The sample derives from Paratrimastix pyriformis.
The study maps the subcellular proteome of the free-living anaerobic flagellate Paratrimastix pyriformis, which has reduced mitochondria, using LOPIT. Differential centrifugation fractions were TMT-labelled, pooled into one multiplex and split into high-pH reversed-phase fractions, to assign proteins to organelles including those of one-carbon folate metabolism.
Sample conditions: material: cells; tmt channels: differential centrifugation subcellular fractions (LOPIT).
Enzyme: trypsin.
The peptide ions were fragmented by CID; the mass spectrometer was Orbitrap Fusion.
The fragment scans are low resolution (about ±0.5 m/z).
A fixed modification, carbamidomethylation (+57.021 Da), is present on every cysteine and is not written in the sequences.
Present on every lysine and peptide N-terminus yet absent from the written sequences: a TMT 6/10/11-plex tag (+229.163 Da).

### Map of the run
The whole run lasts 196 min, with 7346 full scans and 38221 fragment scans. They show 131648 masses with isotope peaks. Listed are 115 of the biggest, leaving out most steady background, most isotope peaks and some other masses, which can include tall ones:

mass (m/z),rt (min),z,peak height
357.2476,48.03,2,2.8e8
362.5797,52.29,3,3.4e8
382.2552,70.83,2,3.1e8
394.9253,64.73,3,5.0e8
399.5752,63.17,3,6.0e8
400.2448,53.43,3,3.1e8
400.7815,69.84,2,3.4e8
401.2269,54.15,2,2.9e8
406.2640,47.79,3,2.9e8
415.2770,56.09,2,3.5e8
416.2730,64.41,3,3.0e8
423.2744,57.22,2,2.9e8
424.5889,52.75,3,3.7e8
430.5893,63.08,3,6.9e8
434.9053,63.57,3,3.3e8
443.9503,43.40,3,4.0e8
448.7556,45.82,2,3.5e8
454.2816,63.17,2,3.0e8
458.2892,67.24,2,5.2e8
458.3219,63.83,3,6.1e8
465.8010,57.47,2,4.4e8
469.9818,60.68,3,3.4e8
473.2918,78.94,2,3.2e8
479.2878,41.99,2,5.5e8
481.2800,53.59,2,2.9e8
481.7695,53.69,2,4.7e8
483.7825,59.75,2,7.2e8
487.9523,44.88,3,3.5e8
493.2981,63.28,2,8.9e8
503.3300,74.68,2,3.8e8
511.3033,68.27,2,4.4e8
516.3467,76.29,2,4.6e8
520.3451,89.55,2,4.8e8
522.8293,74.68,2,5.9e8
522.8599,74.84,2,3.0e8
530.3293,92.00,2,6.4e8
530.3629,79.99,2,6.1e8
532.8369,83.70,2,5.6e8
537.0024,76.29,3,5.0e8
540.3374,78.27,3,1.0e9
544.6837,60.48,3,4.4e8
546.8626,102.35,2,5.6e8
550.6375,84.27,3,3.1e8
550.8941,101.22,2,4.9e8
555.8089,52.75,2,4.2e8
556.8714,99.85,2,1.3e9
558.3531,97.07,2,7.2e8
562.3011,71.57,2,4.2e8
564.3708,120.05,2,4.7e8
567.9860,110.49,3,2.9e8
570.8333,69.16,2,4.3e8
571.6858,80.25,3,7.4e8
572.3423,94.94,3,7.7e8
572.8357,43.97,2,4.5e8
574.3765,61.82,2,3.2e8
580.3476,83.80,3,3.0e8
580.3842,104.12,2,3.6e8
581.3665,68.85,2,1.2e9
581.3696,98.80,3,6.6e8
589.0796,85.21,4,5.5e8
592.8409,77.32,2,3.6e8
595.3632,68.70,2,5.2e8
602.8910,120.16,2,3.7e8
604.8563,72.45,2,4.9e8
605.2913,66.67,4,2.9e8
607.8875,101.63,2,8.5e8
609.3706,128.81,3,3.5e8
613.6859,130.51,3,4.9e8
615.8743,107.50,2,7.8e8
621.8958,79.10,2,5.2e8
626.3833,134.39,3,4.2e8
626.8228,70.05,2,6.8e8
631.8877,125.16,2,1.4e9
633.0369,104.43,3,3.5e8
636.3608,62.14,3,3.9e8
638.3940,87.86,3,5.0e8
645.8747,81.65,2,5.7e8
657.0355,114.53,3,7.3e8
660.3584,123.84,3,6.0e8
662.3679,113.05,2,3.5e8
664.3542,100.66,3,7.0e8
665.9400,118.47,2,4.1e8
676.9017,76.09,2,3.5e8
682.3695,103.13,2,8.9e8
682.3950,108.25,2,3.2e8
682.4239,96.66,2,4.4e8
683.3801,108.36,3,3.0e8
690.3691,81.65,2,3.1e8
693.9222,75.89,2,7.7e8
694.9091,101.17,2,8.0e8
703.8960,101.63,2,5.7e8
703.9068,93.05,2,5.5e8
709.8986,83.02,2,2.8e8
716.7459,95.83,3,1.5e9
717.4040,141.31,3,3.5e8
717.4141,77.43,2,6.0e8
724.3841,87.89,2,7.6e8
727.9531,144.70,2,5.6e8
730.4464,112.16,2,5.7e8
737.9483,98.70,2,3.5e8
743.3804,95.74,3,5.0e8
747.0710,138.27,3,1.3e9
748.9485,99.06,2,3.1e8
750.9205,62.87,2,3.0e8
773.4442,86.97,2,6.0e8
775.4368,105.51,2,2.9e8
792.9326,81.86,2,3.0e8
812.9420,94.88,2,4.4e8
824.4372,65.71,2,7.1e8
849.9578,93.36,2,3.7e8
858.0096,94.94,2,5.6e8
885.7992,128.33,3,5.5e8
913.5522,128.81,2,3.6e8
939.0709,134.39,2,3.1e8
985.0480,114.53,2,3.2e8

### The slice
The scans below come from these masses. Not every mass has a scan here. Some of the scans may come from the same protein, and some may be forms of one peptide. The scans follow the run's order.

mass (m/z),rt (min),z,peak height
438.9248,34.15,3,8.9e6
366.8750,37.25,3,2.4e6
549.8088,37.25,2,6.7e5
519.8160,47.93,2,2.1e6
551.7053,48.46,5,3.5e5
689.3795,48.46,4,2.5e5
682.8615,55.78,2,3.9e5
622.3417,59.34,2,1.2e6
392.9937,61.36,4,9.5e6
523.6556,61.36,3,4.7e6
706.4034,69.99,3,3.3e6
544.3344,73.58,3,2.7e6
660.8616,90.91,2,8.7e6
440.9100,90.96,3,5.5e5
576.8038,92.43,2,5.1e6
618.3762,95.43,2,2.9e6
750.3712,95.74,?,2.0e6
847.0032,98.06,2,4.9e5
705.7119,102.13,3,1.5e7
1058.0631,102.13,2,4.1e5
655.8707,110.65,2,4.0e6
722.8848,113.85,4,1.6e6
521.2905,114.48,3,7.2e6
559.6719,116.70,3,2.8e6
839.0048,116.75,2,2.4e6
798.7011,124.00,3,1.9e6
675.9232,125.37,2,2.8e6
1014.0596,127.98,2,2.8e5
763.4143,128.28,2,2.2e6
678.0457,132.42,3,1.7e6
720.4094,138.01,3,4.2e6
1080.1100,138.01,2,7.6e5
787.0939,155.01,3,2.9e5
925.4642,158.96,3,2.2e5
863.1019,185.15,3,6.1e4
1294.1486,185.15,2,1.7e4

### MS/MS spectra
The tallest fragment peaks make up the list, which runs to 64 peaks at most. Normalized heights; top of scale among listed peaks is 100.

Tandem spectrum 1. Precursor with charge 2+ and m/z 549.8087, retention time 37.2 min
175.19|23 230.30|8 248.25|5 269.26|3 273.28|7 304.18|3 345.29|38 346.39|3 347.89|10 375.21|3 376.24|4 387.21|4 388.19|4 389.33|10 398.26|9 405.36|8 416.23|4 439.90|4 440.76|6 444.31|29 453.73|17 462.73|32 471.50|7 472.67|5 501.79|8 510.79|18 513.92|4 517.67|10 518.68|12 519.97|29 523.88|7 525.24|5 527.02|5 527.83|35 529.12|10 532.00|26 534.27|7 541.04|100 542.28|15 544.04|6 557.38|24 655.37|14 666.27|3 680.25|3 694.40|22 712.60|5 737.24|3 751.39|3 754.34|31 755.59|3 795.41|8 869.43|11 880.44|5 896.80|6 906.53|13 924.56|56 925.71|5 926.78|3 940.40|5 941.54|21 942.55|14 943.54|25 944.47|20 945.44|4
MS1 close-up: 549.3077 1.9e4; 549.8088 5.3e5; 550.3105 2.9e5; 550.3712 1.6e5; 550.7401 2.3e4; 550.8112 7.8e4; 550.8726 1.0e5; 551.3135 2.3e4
Identified fragments: 175.19 (y1 +R), 304.18 (y2 +E), 405.36 (y3 +T), 542.28 (y4 +H), 655.37 (y5 +I), 754.34 (y6 +V), 345.29 (b1 +D), 444.31 (b2 +V), 557.38 (b3 +I), 694.40 (b4 +H), 347.89 (b4^2), 795.41 (b5 +T), 398.26 (b5^2), 924.56 (b6 +E), 462.73 (b6^2), 387.21 (y3-18), 388.19 (y3-17), 525.24 (y4-17), 906.53 (b6-18), 416.23 (a2), 541.04 (precursor-18^2), 925.71 (b6 13C)
Assignment: DVIHTER
P(correct): 0.99
Alternative assignments: n/a

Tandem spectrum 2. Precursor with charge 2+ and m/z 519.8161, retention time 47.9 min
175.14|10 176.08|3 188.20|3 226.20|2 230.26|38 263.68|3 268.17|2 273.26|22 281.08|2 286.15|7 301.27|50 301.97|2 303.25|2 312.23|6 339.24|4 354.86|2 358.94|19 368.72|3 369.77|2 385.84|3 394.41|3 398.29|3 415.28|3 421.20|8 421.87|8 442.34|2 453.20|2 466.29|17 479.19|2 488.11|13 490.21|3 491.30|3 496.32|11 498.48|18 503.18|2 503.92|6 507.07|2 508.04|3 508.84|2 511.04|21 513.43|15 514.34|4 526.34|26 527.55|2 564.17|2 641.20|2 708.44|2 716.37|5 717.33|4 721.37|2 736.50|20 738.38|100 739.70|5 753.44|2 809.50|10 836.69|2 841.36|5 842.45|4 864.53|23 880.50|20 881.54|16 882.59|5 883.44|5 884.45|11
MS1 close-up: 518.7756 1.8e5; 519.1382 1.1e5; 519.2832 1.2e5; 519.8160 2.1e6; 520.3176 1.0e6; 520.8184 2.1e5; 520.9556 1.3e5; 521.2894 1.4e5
Identified fragments: 175.14 (y1 +R), 303.25 (y2 +Q), 738.38 (y6), 301.27 (b1 +A), 736.50 (b5), 864.53 (b6 +Q), 286.15 (y2-17), 526.34 (y4-18), 721.37 (y6-17), 273.26 (a1), 708.44 (a5), 511.04 (precursor-18^2)
Assignment: APPQIQR
P(correct): 0.30
Alternative assignments: APQPIQR (prob. 0.15)

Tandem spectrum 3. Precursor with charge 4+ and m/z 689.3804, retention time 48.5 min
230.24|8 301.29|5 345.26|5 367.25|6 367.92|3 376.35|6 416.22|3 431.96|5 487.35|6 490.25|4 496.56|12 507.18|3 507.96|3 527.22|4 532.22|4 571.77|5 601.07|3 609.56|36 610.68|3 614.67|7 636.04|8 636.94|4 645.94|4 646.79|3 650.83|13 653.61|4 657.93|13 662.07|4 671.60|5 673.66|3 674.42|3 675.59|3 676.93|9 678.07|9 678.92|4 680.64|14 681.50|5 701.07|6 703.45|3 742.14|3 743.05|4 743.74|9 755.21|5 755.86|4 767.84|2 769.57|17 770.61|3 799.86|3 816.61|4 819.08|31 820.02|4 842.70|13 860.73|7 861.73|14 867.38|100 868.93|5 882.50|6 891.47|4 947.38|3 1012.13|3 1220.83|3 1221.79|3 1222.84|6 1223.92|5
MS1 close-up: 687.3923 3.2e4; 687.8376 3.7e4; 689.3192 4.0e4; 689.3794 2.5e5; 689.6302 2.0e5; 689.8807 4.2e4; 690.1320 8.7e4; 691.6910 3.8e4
Identified fragments: 376.35 (y1 +K), 496.56 (y4^2 +EEK), 609.56 (y6^2 +PE), 678.07 (y7^2 +H), 743.74 (y12^3), 819.08 (y14^3 +PE), 301.29 (b1 +A), 527.22 (b3 +PE), 701.07 (b8^2), 769.57 (b9^2 +H), 882.50 (b11^2 +PE), 867.38 (b4-17)
Assignment: APEKEEEEHPEEEKK
P(correct): 0.99
Alternative assignments: n/a

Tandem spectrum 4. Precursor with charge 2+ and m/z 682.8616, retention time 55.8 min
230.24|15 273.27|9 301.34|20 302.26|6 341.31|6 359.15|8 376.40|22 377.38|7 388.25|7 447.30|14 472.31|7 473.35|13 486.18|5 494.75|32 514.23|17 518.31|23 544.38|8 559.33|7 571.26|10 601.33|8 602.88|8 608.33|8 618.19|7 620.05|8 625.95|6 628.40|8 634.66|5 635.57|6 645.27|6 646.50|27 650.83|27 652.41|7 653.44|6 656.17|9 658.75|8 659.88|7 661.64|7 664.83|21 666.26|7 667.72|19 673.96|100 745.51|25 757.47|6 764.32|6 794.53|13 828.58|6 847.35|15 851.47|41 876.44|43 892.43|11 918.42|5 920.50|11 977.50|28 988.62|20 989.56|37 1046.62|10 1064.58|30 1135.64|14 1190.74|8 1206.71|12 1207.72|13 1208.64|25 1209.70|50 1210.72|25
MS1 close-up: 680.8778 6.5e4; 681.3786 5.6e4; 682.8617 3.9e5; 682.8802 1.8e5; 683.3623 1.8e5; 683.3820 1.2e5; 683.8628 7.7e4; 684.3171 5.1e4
Identified fragments: 376.40 (y4), 920.50 (y10), 977.50 (y11 +G), 1064.58 (y12 +S), 301.34 (b1 +A), 388.25 (b2 +S), 559.33 (b5 +GGG), 646.50 (b6 +S), 745.51 (b7 +V), 876.44 (b8 +M), 989.56 (b9 +I), 1046.62 (b10 +G), 1190.74 (b12 +SG), 359.15 (y4-17), 472.31 (y5-17), 628.40 (b6-18), 273.27 (a1), 673.96 (precursor-18^2), 377.38 (y4 13C)
Assignment: ASGGGSVMIGSGR
P(correct): 0.99
Alternative assignments: n/a

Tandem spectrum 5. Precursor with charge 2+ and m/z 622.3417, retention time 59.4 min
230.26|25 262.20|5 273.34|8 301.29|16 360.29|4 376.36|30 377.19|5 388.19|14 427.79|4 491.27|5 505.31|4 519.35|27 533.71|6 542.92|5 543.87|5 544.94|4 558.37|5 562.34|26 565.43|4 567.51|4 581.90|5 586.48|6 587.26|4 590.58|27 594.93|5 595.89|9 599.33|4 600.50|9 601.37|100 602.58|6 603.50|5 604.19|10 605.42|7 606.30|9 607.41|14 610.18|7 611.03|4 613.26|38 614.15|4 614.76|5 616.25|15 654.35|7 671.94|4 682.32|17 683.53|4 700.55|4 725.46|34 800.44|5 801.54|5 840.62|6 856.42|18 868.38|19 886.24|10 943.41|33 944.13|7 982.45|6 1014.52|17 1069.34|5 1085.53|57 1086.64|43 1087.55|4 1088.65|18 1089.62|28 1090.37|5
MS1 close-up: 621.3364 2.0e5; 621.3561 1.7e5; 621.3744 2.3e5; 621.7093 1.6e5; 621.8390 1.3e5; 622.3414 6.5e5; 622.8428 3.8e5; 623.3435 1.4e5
Identified fragments: 376.36 (y1 +K), 505.31 (y2 +E), 562.34 (y3 +G), 725.46 (y4 +Y), 856.42 (y5 +M), 943.41 (y6 +S), 301.29 (b1 +A), 388.19 (b2 +S), 519.35 (b3 +M), 682.32 (b4 +Y), 868.38 (b6 +GE), 273.34 (a1), 360.29 (a2), 491.27 (a3), 654.35 (a4), 613.26 (precursor-18^2), 377.19 (y1 13C)
Assignment: ASMYGEK
P(correct): 0.99
Alternative assignments: n/a

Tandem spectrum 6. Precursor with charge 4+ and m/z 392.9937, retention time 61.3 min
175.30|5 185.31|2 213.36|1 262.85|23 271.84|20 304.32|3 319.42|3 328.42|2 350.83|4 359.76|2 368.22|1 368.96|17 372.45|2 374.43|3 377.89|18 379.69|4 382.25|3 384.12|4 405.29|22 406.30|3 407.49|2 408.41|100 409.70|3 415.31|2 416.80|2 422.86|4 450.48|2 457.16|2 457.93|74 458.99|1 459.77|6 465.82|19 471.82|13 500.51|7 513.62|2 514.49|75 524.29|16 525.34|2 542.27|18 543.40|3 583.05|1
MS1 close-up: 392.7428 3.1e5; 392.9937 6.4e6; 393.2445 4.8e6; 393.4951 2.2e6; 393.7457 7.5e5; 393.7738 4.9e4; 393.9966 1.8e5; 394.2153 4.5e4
Relative to scan 1, the neutral mass is about 470.34 Da heavier. Shared peaks include scan 1's y1, y2, y3 and y4.
Identified fragments: 175.30 (y1 +R), 304.32 (y2 +E), 405.29 (y3 +T), 542.27 (y4 +H), 271.84 (y4^2), 328.42 (y5^2 +I), 377.89 (y6^2 +V), 408.41 (b3^2 +LKD), 457.93 (b4^2 +V), 514.49 (b5^2 +I), 465.82 (b8^3 +HTE), 524.29 (y4-18), 262.85 (y4-18^2), 368.96 (y6-18^2), 406.30 (y3 13C), 525.34 (y4-18 13C), 543.40 (y4 13C)
Assignment: LKDVIHTER
P(correct): 0.99
Alternative assignments: n/a

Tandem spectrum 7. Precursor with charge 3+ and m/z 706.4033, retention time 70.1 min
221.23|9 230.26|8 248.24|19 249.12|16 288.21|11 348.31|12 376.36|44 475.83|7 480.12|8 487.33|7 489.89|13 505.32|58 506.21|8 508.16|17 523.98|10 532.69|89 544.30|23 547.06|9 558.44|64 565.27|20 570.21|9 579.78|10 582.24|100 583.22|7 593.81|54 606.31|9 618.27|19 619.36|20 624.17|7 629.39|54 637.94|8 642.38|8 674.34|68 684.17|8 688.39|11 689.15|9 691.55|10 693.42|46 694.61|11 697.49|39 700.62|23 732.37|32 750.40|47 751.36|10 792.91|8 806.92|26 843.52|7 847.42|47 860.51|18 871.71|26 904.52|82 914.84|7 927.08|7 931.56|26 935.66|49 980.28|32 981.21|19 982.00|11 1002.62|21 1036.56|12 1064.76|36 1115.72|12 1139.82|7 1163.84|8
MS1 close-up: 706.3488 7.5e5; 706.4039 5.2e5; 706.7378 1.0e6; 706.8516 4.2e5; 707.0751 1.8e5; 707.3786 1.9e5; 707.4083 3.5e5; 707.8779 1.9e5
Identified fragments: none
Assignment: unknown

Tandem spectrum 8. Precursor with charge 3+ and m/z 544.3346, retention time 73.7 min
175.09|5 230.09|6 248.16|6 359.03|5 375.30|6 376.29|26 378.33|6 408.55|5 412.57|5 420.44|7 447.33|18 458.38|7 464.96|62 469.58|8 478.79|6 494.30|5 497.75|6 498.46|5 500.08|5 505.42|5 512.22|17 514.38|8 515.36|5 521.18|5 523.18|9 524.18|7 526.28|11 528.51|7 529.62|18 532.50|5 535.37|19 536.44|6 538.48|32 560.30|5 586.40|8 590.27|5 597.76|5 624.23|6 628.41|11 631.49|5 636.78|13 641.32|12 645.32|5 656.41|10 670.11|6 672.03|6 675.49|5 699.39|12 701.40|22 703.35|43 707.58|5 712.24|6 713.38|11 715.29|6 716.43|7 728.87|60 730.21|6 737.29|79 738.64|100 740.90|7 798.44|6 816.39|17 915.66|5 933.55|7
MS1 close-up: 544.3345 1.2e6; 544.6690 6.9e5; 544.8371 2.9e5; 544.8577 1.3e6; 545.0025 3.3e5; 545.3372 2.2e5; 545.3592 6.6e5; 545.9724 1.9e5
Identified fragments: 175.09 (y1 +R), 532.50 (y2 +K), 645.32 (y3 +L), 716.43 (y4 +A), 464.96 (y6^2 +IV), 529.62 (y7^2 +E), 586.40 (y8^2 +N), 636.78 (y9^2 +T), 703.35 (b4), 816.39 (b5 +I), 915.66 (b6 +V), 728.87 (b9^2 +ALK), 514.38 (y2-18), 699.39 (y4-17), 538.48 (precursor-18^3)
Assignment: ETNEIVALKR
P(correct): 0.99
Alternative assignments: n/a

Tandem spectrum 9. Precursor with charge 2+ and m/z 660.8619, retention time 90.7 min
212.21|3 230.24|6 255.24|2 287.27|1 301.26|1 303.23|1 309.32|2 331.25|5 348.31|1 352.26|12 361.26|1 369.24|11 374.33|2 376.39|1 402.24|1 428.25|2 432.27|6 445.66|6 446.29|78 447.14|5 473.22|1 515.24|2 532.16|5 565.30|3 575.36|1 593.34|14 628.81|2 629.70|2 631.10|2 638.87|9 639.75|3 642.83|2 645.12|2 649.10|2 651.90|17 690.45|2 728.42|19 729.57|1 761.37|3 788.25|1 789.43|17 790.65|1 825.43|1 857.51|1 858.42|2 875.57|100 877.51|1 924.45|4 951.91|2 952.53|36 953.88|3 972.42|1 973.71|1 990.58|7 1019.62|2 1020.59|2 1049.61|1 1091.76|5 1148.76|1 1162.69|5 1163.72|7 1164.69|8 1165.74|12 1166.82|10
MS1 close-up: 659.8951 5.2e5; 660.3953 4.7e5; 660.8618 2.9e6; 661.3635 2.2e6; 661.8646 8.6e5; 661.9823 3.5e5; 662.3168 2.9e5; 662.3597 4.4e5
Identified fragments: 369.24 (y3 +PPR), 728.42 (y6 +PVY), 875.57 (y7 +F), 990.58 (y8 +D), 331.25 (b1 +T), 446.29 (b2 +D), 593.34 (b3 +F), 690.45 (b4 +P), 789.43 (b5 +V), 952.53 (b6 +Y), 1049.61 (b7 +P), 255.24 (y2-17), 352.26 (y3-17), 428.25 (b2-18), 565.30 (a3), 761.37 (a5), 924.45 (a6), 651.90 (precursor-18^2), 447.14 (b2 13C), 729.57 (y6 13C)
Assignment: TDFPVYPPR
P(correct): 0.99
Alternative assignments: n/a

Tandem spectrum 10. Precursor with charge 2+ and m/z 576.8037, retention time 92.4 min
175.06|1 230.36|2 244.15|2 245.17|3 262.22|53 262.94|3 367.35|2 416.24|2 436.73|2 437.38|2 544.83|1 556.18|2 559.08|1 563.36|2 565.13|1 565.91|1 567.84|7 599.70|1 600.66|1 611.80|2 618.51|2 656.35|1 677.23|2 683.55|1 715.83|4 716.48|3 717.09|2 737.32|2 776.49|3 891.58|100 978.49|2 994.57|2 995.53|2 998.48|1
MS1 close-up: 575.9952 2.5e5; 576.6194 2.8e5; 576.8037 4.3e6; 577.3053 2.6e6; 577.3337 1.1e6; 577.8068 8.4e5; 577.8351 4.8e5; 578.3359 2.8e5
Identified fragments: 262.22 (y2 +SR), 737.32 (y6), 416.24 (b1 +W), 563.36 (b2 +F), 677.23 (b3 +N), 776.49 (b4 +V), 891.58 (b5 +D), 978.49 (b6 +S), 245.17 (y2-17), 567.84 (precursor-18^2)
Assignment: WFNVDSR
P(correct): 0.85
Alternative assignments: n/a

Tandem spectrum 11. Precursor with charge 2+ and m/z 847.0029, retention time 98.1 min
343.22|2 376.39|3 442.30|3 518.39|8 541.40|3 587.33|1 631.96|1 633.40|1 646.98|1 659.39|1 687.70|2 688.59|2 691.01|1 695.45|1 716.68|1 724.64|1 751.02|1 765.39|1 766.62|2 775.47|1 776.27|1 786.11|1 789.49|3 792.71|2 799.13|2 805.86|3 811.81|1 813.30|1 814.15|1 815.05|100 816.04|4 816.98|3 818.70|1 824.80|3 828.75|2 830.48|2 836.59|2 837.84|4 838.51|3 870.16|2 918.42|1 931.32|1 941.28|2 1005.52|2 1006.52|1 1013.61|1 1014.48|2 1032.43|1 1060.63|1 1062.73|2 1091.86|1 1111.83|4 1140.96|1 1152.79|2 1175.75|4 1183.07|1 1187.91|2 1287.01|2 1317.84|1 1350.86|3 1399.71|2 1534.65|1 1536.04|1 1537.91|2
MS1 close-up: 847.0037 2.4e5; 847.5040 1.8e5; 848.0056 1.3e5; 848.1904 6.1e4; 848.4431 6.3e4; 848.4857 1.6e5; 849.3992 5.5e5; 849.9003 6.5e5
Identified fragments: 376.39 (y1 +K), 518.39 (y3 +AA), 1005.52 (y8), 1152.79 (y9 +M(ox)), 1350.86 (y11 +VV), 343.22 (b1 +I), 442.30 (b2 +V), 541.40 (b3 +V), 1175.75 (b9), 830.48 (y6-17), 1006.52 (y8 13C)
Assignment: IVVM(ox)SATLDAAK
P(correct): 0.99
Alternative assignments: n/a

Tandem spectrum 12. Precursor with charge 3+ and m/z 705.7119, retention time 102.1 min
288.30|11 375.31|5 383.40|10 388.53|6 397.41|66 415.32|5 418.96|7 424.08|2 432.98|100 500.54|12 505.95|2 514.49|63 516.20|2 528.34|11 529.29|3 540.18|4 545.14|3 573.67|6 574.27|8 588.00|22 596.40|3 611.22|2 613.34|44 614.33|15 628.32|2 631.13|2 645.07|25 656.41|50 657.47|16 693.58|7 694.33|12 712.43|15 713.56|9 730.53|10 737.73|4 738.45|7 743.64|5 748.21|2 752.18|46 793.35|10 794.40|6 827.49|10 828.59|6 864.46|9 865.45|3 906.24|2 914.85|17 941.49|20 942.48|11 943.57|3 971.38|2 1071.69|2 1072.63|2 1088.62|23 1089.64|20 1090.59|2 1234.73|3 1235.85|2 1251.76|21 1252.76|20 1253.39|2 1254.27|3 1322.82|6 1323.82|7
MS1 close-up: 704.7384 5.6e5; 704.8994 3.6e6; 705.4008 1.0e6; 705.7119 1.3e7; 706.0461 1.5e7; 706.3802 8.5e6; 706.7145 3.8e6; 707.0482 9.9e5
Identified fragments: 288.30 (y2 +LR), 516.20 (y4 +VE), 613.34 (y5 +P), 712.43 (y6 +V), 827.49 (y7 +D), 941.49 (y8 +N), 1088.62 (y9 +F), 1251.76 (y10 +Y), 1322.82 (y11 +A), 730.53 (y12^2 +H), 415.32 (b2 +NA), 528.34 (b3 +L), 656.41 (b4 +Q), 793.35 (b5 +H), 397.41 (b5^2), 864.46 (b6 +A), 432.98 (b6^2), 514.49 (b7^2 +Y), 588.00 (b8^2 +F), 645.07 (b9^2 +N), 752.18 (b11^2 +DV), 914.85 (b14^2 +PVE), 596.40 (y5-17), 529.29 (b3 13C), 614.33 (y5 13C), 657.47 (b4 13C), 713.56 (y6 13C), 828.59 (y7 13C), 865.45 (b6 13C), 942.48 (y8 13C), 1089.64 (y9 13C), 1252.76 (y10 13C)
Assignment: NALQHAYFNDVPVELR
P(correct): 0.99
Alternative assignments: n/a

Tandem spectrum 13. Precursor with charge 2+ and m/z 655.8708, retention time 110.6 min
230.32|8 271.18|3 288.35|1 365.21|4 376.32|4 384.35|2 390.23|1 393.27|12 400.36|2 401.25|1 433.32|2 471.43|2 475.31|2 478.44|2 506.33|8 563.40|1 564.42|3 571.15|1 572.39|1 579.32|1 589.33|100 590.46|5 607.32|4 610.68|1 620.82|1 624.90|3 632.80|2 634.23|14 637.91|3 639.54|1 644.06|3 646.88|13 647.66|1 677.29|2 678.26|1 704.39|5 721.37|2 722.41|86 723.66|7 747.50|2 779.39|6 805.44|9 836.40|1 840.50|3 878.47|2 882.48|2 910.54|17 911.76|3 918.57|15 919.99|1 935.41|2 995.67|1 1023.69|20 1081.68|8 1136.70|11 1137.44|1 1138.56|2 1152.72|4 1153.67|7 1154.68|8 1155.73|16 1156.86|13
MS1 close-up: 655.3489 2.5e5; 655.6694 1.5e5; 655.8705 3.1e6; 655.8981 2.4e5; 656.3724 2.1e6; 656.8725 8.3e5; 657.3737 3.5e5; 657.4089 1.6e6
Identified fragments: 589.33 (y5), 805.44 (y7 +TD), 918.57 (y8 +L), 393.27 (b1 +Y), 506.33 (b2 +L), 607.32 (b3 +T), 722.41 (b4 +D), 779.39 (b5 +G), 910.54 (b6 +M), 1023.69 (b7 +L), 1136.70 (b8 +L), 271.18 (y2-17), 365.21 (a1), 478.44 (a2), 882.48 (a6), 646.88 (precursor-18^2), 590.46 (y5 13C)
Assignment: YLTDGMLLR
P(correct): 0.99
Alternative assignments: n/a

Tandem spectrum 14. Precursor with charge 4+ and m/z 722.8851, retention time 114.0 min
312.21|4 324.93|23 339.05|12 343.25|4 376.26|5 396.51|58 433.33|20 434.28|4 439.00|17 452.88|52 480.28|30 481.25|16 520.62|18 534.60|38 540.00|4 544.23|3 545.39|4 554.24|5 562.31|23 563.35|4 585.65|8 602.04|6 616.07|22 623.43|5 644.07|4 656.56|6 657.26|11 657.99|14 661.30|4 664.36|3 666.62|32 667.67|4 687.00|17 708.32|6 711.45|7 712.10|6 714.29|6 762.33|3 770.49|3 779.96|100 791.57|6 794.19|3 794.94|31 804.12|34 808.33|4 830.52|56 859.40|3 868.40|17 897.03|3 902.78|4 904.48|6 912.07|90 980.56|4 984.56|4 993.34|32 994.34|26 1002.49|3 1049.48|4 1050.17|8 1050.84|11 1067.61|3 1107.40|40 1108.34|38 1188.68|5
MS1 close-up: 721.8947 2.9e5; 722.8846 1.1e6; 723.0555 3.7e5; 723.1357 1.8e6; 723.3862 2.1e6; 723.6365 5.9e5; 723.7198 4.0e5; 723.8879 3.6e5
Identified fragments: 993.34 (y16^2), 1107.40 (y18^2 +DI), 804.12 (y20^3 +PV), 343.25 (b1 +L), 480.28 (b2 +H), 339.05 (b4^2 +PV), 791.57 (b5 +D), 396.51 (b5^2), 904.48 (b6 +I), 452.88 (b6^2), 1067.61 (b7 +Y), 534.60 (b7^2), 616.07 (b8^2 +Y), 657.26 (y11-18^2 or b9-18^2), 666.62 (y11^2 or b9^2)
Assignment: LHPVDIYYTPEPERDYLQAAIR
P(correct): 0.70
Alternative assignments: n/a

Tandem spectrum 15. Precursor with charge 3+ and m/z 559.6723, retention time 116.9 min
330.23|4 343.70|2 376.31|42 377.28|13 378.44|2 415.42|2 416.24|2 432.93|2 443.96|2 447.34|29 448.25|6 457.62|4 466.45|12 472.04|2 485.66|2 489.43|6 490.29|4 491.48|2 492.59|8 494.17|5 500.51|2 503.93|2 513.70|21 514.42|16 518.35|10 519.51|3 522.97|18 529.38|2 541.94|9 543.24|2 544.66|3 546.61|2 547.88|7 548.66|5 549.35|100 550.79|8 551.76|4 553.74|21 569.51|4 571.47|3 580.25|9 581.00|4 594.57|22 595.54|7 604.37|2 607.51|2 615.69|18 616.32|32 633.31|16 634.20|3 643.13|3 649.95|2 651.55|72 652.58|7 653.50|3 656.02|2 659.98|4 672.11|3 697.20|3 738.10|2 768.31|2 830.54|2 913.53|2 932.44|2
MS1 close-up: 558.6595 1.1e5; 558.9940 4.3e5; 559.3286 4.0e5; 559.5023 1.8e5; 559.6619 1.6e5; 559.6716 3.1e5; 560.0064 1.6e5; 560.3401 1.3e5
Identified fragments: 376.31 (y1 +K), 447.34 (y2 +A), 518.35 (y3 +A), 633.31 (y4 +D), 466.45 (b7^2), 522.97 (b8^2 +L), 580.25 (b9^2 +D), 616.32 (b10^2 +A), 651.55 (b11^2 +A), 553.74 (precursor-18^3), 377.28 (y1 13C), 448.25 (y2 13C), 519.51 (y3 13C), 634.20 (y4 13C)
Assignment: IVVMSATLDAAK
P(correct): 0.99
Alternative assignments: n/a

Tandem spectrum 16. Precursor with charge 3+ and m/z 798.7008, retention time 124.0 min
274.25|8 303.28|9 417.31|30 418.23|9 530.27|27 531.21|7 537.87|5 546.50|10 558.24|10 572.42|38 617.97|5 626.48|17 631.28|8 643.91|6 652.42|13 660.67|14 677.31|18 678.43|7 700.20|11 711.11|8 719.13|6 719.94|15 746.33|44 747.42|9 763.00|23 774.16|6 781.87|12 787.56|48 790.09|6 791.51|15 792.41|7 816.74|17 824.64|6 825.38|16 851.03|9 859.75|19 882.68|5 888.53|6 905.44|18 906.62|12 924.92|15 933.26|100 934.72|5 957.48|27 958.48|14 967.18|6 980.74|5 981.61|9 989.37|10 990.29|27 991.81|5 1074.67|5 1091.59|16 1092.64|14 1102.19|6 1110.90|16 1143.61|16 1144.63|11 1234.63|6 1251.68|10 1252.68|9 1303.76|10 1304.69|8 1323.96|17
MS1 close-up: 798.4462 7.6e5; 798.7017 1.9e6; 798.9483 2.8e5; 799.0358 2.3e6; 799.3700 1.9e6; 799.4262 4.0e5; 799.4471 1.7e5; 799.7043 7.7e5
Identified fragments: 303.28 (y2 +QR), 417.31 (y3 +N), 530.27 (y4 +L), 677.31 (y5 +F), 791.51 (y6 +N), 905.44 (y7 +N), 1091.59 (y8 +W), 546.50 (y8^2), 1251.68 (y9 +C), 626.48 (y9^2), 882.68 (y13^2), 990.29 (y15^2 +SE), 631.28 (b4), 746.33 (b5 +D), 957.48 (b7 +PN), 1143.61 (b8 +W), 572.42 (b8^2), 1303.76 (b9 +C), 652.42 (b9^2), 859.75 (b12^2 +WNN), 933.26 (b13^2 +F), 989.37 (b14^2 +L), 1110.90 (b16^2 +NQ), 888.53 (y7-17), 1234.63 (y9-17), 981.61 (y15-18^2), 418.23 (y3 13C), 531.21 (y4 13C), 678.43 (y5 13C), 747.42 (b5 13C), 792.41 (y6 13C), 906.62 (y7 13C), 958.48 (b7 13C), 1144.63 (b8 13C), 1252.68 (y9 13C), 1304.69 (b9 13C)
Assignment: ANSEDPNWCWNNFLNQR
P(correct): 0.99
Alternative assignments: n/a

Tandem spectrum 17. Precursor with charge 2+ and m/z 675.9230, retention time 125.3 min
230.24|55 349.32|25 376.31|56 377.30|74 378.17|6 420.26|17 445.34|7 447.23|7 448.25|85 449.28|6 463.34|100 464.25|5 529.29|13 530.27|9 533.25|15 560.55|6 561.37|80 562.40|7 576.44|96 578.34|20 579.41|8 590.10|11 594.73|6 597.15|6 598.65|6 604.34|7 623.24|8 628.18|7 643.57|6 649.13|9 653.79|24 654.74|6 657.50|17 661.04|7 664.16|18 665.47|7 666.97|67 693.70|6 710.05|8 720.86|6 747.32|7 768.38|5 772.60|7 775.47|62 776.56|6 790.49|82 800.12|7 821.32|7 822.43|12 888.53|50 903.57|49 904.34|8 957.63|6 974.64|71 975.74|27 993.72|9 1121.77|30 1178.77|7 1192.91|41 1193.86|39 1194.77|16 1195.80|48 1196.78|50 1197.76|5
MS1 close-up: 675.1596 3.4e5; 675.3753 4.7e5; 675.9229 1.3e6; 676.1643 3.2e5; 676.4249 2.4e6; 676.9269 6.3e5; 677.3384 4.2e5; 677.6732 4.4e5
Identified fragments: 376.31 (y1 +K), 463.34 (y2 +S), 576.44 (y3 +L), 790.49 (y5 +DV), 903.57 (y6 +L), 974.64 (y7 +A), 377.30 (b1 +F), 448.25 (b2 +A), 561.37 (b3 +L), 775.47 (b5 +DV), 888.53 (b6 +L), 445.34 (y2-18), 657.50 (y4-18), 772.60 (y5-18), 349.32 (a1), 420.26 (a2), 533.25 (a3), 666.97 (precursor-18^2), 378.17 (b1 13C), 449.28 (b2 13C), 464.25 (y2 13C), 562.40 (b3 13C), 776.56 (b5 13C), 975.74 (y7 13C)
Assignment: FALDVLSK
P(correct): 0.99
Alternative assignments: n/a

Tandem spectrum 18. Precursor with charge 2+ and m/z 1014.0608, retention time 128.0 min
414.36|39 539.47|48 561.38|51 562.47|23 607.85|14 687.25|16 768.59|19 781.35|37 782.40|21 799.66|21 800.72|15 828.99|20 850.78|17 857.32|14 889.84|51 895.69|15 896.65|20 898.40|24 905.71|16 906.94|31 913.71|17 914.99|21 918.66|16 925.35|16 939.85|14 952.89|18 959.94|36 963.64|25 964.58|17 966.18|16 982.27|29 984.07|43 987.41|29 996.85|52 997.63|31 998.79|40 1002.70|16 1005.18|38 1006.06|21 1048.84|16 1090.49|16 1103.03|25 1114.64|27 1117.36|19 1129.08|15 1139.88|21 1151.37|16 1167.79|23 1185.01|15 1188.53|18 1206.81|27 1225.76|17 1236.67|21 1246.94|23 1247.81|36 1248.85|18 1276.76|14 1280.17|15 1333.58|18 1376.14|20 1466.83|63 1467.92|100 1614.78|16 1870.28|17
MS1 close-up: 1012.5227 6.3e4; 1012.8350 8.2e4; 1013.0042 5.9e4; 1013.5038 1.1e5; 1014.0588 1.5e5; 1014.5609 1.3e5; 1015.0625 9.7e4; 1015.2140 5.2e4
Identified fragments: 539.47 (y2 +YK), 781.35 (y4 +EI), 896.65 (y5 +D), 1225.76 (y8 +SEI), 1466.83 (y11 +PGS), 414.36 (b2 +AI), 561.38 (b3 +F), 1246.94 (b10), 1005.18 (precursor-18^2), 562.47 (b3 13C), 782.40 (y4 13C)
Assignment: AIFPGSSEIDEIYK
P(correct): 0.99
Alternative assignments: n/a

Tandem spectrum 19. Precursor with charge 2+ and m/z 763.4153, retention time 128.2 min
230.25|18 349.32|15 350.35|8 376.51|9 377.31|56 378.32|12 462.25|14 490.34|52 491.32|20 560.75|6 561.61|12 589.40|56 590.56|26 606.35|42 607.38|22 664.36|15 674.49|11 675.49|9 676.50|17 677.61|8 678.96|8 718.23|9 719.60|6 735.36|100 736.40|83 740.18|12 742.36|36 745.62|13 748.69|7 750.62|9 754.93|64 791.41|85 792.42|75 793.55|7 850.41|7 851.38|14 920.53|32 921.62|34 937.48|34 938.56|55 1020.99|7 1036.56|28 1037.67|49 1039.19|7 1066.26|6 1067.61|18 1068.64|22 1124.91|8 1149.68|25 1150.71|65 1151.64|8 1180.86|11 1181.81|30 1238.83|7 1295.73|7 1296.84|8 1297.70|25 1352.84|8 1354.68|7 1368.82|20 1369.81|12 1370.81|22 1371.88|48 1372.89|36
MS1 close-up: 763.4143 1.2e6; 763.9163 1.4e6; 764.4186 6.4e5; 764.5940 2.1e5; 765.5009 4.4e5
Identified fragments: 606.35 (y6), 735.36 (y7 +E), 850.41 (y8 +D), 937.48 (y9 +S), 1036.56 (y10 +V), 1149.68 (y11 +L), 377.31 (b1 +F), 490.34 (b2 +L), 589.40 (b3 +V), 676.50 (b4 +S), 791.41 (b5 +D), 920.53 (b6 +E), 1067.61 (b7 +F), 349.32 (a1), 462.25 (a2), 378.32 (b1 13C), 491.32 (b2 13C), 590.56 (b3 13C), 607.38 (y6 13C), 677.61 (b4 13C)
Assignment: FLVSDEFLGGGR
P(correct): 0.99
Alternative assignments: n/a

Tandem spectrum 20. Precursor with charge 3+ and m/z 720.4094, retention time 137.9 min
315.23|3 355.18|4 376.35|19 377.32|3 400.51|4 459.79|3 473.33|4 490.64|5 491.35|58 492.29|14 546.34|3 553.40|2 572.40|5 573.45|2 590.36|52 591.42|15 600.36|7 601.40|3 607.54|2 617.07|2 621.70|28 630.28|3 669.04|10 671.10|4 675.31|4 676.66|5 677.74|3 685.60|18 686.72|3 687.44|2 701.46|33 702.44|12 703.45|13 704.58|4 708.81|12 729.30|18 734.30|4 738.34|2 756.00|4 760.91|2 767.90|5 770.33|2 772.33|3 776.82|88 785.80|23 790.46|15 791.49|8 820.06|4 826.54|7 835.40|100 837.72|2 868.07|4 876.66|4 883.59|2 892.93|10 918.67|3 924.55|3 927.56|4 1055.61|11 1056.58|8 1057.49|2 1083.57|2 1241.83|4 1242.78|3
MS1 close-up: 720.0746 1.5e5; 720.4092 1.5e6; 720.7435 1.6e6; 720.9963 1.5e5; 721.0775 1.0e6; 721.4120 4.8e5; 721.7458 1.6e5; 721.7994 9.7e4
Identified fragments: 376.35 (y1 +K), 491.35 (y2 +D), 590.36 (y3 +V), 703.45 (y4 +L), 790.46 (y5 +S), 918.67 (y6 +Q), 459.79 (y6^2), 617.07 (y8^2 +QW), 600.36 (b4), 701.46 (b5 +T), 927.56 (b7 +PE), 1055.61 (b8 +Q), 621.70 (b9^2 +W), 685.60 (b10^2 +Q), 729.30 (b11^2 +S), 785.80 (b12^2 +L), 835.40 (b13^2 +V), 892.93 (b14^2 +D), 473.33 (y2-18), 776.82 (b12-18^2), 377.32 (y1 13C), 492.29 (y2 13C), 591.42 (y3 13C), 601.40 (b4 13C), 702.44 (b5 13C), 704.58 (y4 13C), 791.49 (y5 13C), 1056.58 (b8 13C)
Assignment: GISLTPEQWQSLVDK
P(correct): 0.99
Alternative assignments: n/a

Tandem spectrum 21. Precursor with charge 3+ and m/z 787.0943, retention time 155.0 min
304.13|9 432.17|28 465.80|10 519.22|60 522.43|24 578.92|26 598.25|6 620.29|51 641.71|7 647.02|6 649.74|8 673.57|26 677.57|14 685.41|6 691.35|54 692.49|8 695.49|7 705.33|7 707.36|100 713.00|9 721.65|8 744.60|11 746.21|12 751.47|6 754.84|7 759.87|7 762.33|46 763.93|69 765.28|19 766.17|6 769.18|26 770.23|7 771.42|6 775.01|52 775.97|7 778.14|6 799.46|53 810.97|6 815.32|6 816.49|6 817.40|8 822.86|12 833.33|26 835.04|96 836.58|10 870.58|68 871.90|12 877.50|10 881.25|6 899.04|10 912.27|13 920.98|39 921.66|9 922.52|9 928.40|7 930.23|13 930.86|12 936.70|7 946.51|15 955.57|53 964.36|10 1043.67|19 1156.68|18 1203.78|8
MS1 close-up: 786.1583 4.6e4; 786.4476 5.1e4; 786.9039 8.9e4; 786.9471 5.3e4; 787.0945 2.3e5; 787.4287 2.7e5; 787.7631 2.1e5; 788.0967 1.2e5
Identified fragments: 304.13 (y2 +ER), 432.17 (y3 +Q), 519.22 (y4 +S), 620.29 (y5 +T), 691.35 (y6 +A), 762.33 (y7 +A), 833.33 (y8 +A), 946.51 (y9 +I), 817.40 (b6), 465.80 (b7^2 +I), 1043.67 (b8 +I), 522.43 (b8^2), 1156.68 (b9 +I), 578.92 (b9^2), 707.36 (b11^2 +QE), 763.93 (b12^2 +I), 799.46 (b13^2 +A), 835.04 (b14^2 +A), 870.58 (b15^2 +A), 920.98 (b16^2 +T), 964.36 (b17^2 +S), 815.32 (y8-18), 928.40 (y9-18), 912.27 (b16-18^2), 955.57 (b17-18^2), 692.49 (y6 13C)
Assignment: TASAEQIIIQEIAAATSQER
P(correct): 0.99
Alternative assignments: n/a

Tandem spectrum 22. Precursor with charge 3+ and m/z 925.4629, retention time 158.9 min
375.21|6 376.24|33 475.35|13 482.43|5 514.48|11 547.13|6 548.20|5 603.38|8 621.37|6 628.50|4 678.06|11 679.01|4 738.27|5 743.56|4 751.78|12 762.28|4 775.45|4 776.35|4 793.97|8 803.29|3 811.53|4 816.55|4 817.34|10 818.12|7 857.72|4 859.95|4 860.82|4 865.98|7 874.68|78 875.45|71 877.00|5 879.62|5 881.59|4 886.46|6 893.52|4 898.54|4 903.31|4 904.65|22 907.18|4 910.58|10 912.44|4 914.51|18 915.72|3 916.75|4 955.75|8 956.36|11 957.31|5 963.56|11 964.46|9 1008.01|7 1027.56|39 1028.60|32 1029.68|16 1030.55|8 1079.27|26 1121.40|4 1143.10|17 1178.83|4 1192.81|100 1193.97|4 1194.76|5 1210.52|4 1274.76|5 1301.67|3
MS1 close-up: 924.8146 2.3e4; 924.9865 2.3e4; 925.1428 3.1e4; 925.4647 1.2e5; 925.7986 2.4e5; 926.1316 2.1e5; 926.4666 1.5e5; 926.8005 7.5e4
Identified fragments: 762.28 (y6), 1027.56 (y9 +PPA), 514.48 (y9^2), 910.58 (y15^2), 743.56 (b5), 955.75 (b7 +LV), 751.78 (b11^2), 817.34 (b12^2 +M), 874.68 (b13^2 +D), 912.44 (y8-18), 678.06 (b10^2 or y17^3), 1028.60 (y9 13C)
Assignment: IGIDDLVHFDFMDPPAPETLM(ox)R
P(correct): 0.90
Alternative assignments: n/a

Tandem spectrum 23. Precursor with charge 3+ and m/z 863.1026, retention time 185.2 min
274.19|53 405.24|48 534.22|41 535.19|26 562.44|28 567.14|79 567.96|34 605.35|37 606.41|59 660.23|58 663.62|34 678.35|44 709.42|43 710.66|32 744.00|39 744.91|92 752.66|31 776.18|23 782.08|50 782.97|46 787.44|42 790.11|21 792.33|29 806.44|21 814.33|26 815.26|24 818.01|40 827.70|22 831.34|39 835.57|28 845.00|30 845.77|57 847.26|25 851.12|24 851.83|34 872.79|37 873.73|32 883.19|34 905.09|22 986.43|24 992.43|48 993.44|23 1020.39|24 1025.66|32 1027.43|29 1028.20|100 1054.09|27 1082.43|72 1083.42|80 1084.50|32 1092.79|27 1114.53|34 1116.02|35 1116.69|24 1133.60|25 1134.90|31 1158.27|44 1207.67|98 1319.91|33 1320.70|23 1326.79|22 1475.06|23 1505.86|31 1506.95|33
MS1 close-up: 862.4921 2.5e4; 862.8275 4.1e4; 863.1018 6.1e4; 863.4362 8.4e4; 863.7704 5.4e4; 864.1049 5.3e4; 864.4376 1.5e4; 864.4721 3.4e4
Identified fragments: 274.19 (y2 +VR), 405.24 (y3 +M), 534.22 (y4 +E), 605.35 (y5 +A), 1082.43 (y9), 1116.02 (y19^2), 709.42 (b4), 806.44 (b5 +P), 1020.39 (b7 +VD), 1133.60 (b8 +I), 1505.86 (b11 +WSV), 782.08 (b12^2 +G), 992.43 (b15^2 +CIF), 1027.43 (b16^2 +A), 1506.95 (b11 13C)
Assignment: QYSTPVDIWSVGCIFAEMVR
P(correct): 0.99
Alternative assignments: n/a

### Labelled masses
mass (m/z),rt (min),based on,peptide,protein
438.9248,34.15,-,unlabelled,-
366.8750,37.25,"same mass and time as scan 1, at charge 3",DVIHTER,Cell division control protein 2 (A0ABQ8UDE9)
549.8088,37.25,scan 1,DVIHTER,Cell division control protein 2 (A0ABQ8UDE9)
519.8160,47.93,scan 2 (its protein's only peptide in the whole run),APPQIQR (only a guess),"F-box/LRR-repeat protein 20 (A0ABQ8UUL0), if the peptide is right (rests on one peptide)"
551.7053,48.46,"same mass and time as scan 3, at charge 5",APEKEEEEHPEEEKK,Transcriptional Coactivator p15 (PC4) (A0ABQ8UD90)
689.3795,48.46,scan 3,APEKEEEEHPEEEKK,Transcriptional Coactivator p15 (PC4) (A0ABQ8UD90)
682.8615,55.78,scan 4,ASGGGSVMIGSGR,FYVE-type domain-containing protein (A0ABQ8UFA3)
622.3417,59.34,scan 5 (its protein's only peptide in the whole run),ASMYGEK,CDP-diacylglycerol--inositol 3-phosphatidyltransferase (A0ABQ8USD7) (rests on one peptide)
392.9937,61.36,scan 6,LKDVIHTER,Cell division control protein 2 (A0ABQ8UDE9)
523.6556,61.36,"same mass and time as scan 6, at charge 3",LKDVIHTER,Cell division control protein 2 (A0ABQ8UDE9)
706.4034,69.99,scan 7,unlabelled,-
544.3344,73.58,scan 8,ETNEIVALKR,Cell division control protein 2 (A0ABQ8UDE9)
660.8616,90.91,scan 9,TDFPVYPPR,Cell division control protein 2 (A0ABQ8UDE9)
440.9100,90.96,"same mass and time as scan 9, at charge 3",TDFPVYPPR,Cell division control protein 2 (A0ABQ8UDE9)
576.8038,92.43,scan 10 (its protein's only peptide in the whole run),WFNVDSR,Molybdenum cofactor sulfurase (A0ABQ8US68) (rests on one peptide)
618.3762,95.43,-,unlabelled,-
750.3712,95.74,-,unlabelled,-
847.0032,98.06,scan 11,IVVM(ox)SATLDAAK,RNA helicase (A0ABQ8UVB4)
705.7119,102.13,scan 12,NALQHAYFNDVPVELR,Cell division control protein 2 (A0ABQ8UDE9)
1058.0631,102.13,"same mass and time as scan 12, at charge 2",NALQHAYFNDVPVELR,Cell division control protein 2 (A0ABQ8UDE9)
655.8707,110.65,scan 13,YLTDGMLLR,RNA helicase (A0ABQ8UVB4)
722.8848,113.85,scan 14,LHPVDIYYTPEPERDYLQAAIR (uncertain),"RNA helicase (A0ABQ8UVB4), if the peptide is right"
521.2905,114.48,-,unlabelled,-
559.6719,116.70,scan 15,IVVMSATLDAAK,RNA helicase (A0ABQ8UVB4)
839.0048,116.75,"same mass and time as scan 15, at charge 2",IVVMSATLDAAK,RNA helicase (A0ABQ8UVB4)
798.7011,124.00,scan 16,ANSEDPNWCWNNFLNQR,RNA helicase (A0ABQ8UVB4)
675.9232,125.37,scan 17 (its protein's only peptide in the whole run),FALDVLSK,Vacuolar protein sorting-associated protein vps13 (A0ABQ8UCD0) (rests on one peptide)
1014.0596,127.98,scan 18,AIFPGSSEIDEIYK,a variant or close relative of Cell division control protein 2 (A0ABQ8UDE9)
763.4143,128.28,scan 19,FLVSDEFLGGGR,RNA helicase (A0ABQ8UVB4)
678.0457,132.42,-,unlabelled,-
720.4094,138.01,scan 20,GISLTPEQWQSLVDK,Transcriptional Coactivator p15 (PC4) (A0ABQ8UD90)
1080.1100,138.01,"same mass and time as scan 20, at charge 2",GISLTPEQWQSLVDK,Transcriptional Coactivator p15 (PC4) (A0ABQ8UD90)
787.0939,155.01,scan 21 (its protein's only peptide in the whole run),TASAEQIIIQEIAAATSQER,CCHC-type domain-containing protein (A0ABQ8U5F9) (rests on one peptide)
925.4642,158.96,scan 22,IGIDDLVHFDFMDPPAPETLM(ox)R,RNA helicase (A0ABQ8UVB4)
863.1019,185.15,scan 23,QYSTPVDIWSVGCIFAEMVR,a variant or close relative of Cell division control protein 2 (A0ABQ8UDE9)
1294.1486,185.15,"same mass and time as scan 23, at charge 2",QYSTPVDIWSVGCIFAEMVR,a variant or close relative of Cell division control protein 2 (A0ABQ8UDE9)

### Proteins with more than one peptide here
- Scans 1, 6, 8, 9, 12, 18 and 23: 7 peptides of Cell division control protein 2 (PAPYR_7842, A0ABQ8UDE9) or of its close relatives.
- Scans 3 and 20: 2 peptides of Transcriptional Coactivator p15 (PC4) (PAPYR_9737, A0ABQ8UD90). These scans cover residues 12-26 and 98-112 of its 123 residues.
- Scans 11, 13, 15, 16, 19 and 22: 5 peptides of RNA helicase (PAPYR_278, A0ABQ8UVB4). These scans cover residues 1138-1149, 1199-1207, 1252-1263, 1481-1502 and 1600-1616 of its 1791 residues. Scan 14 may belong here too.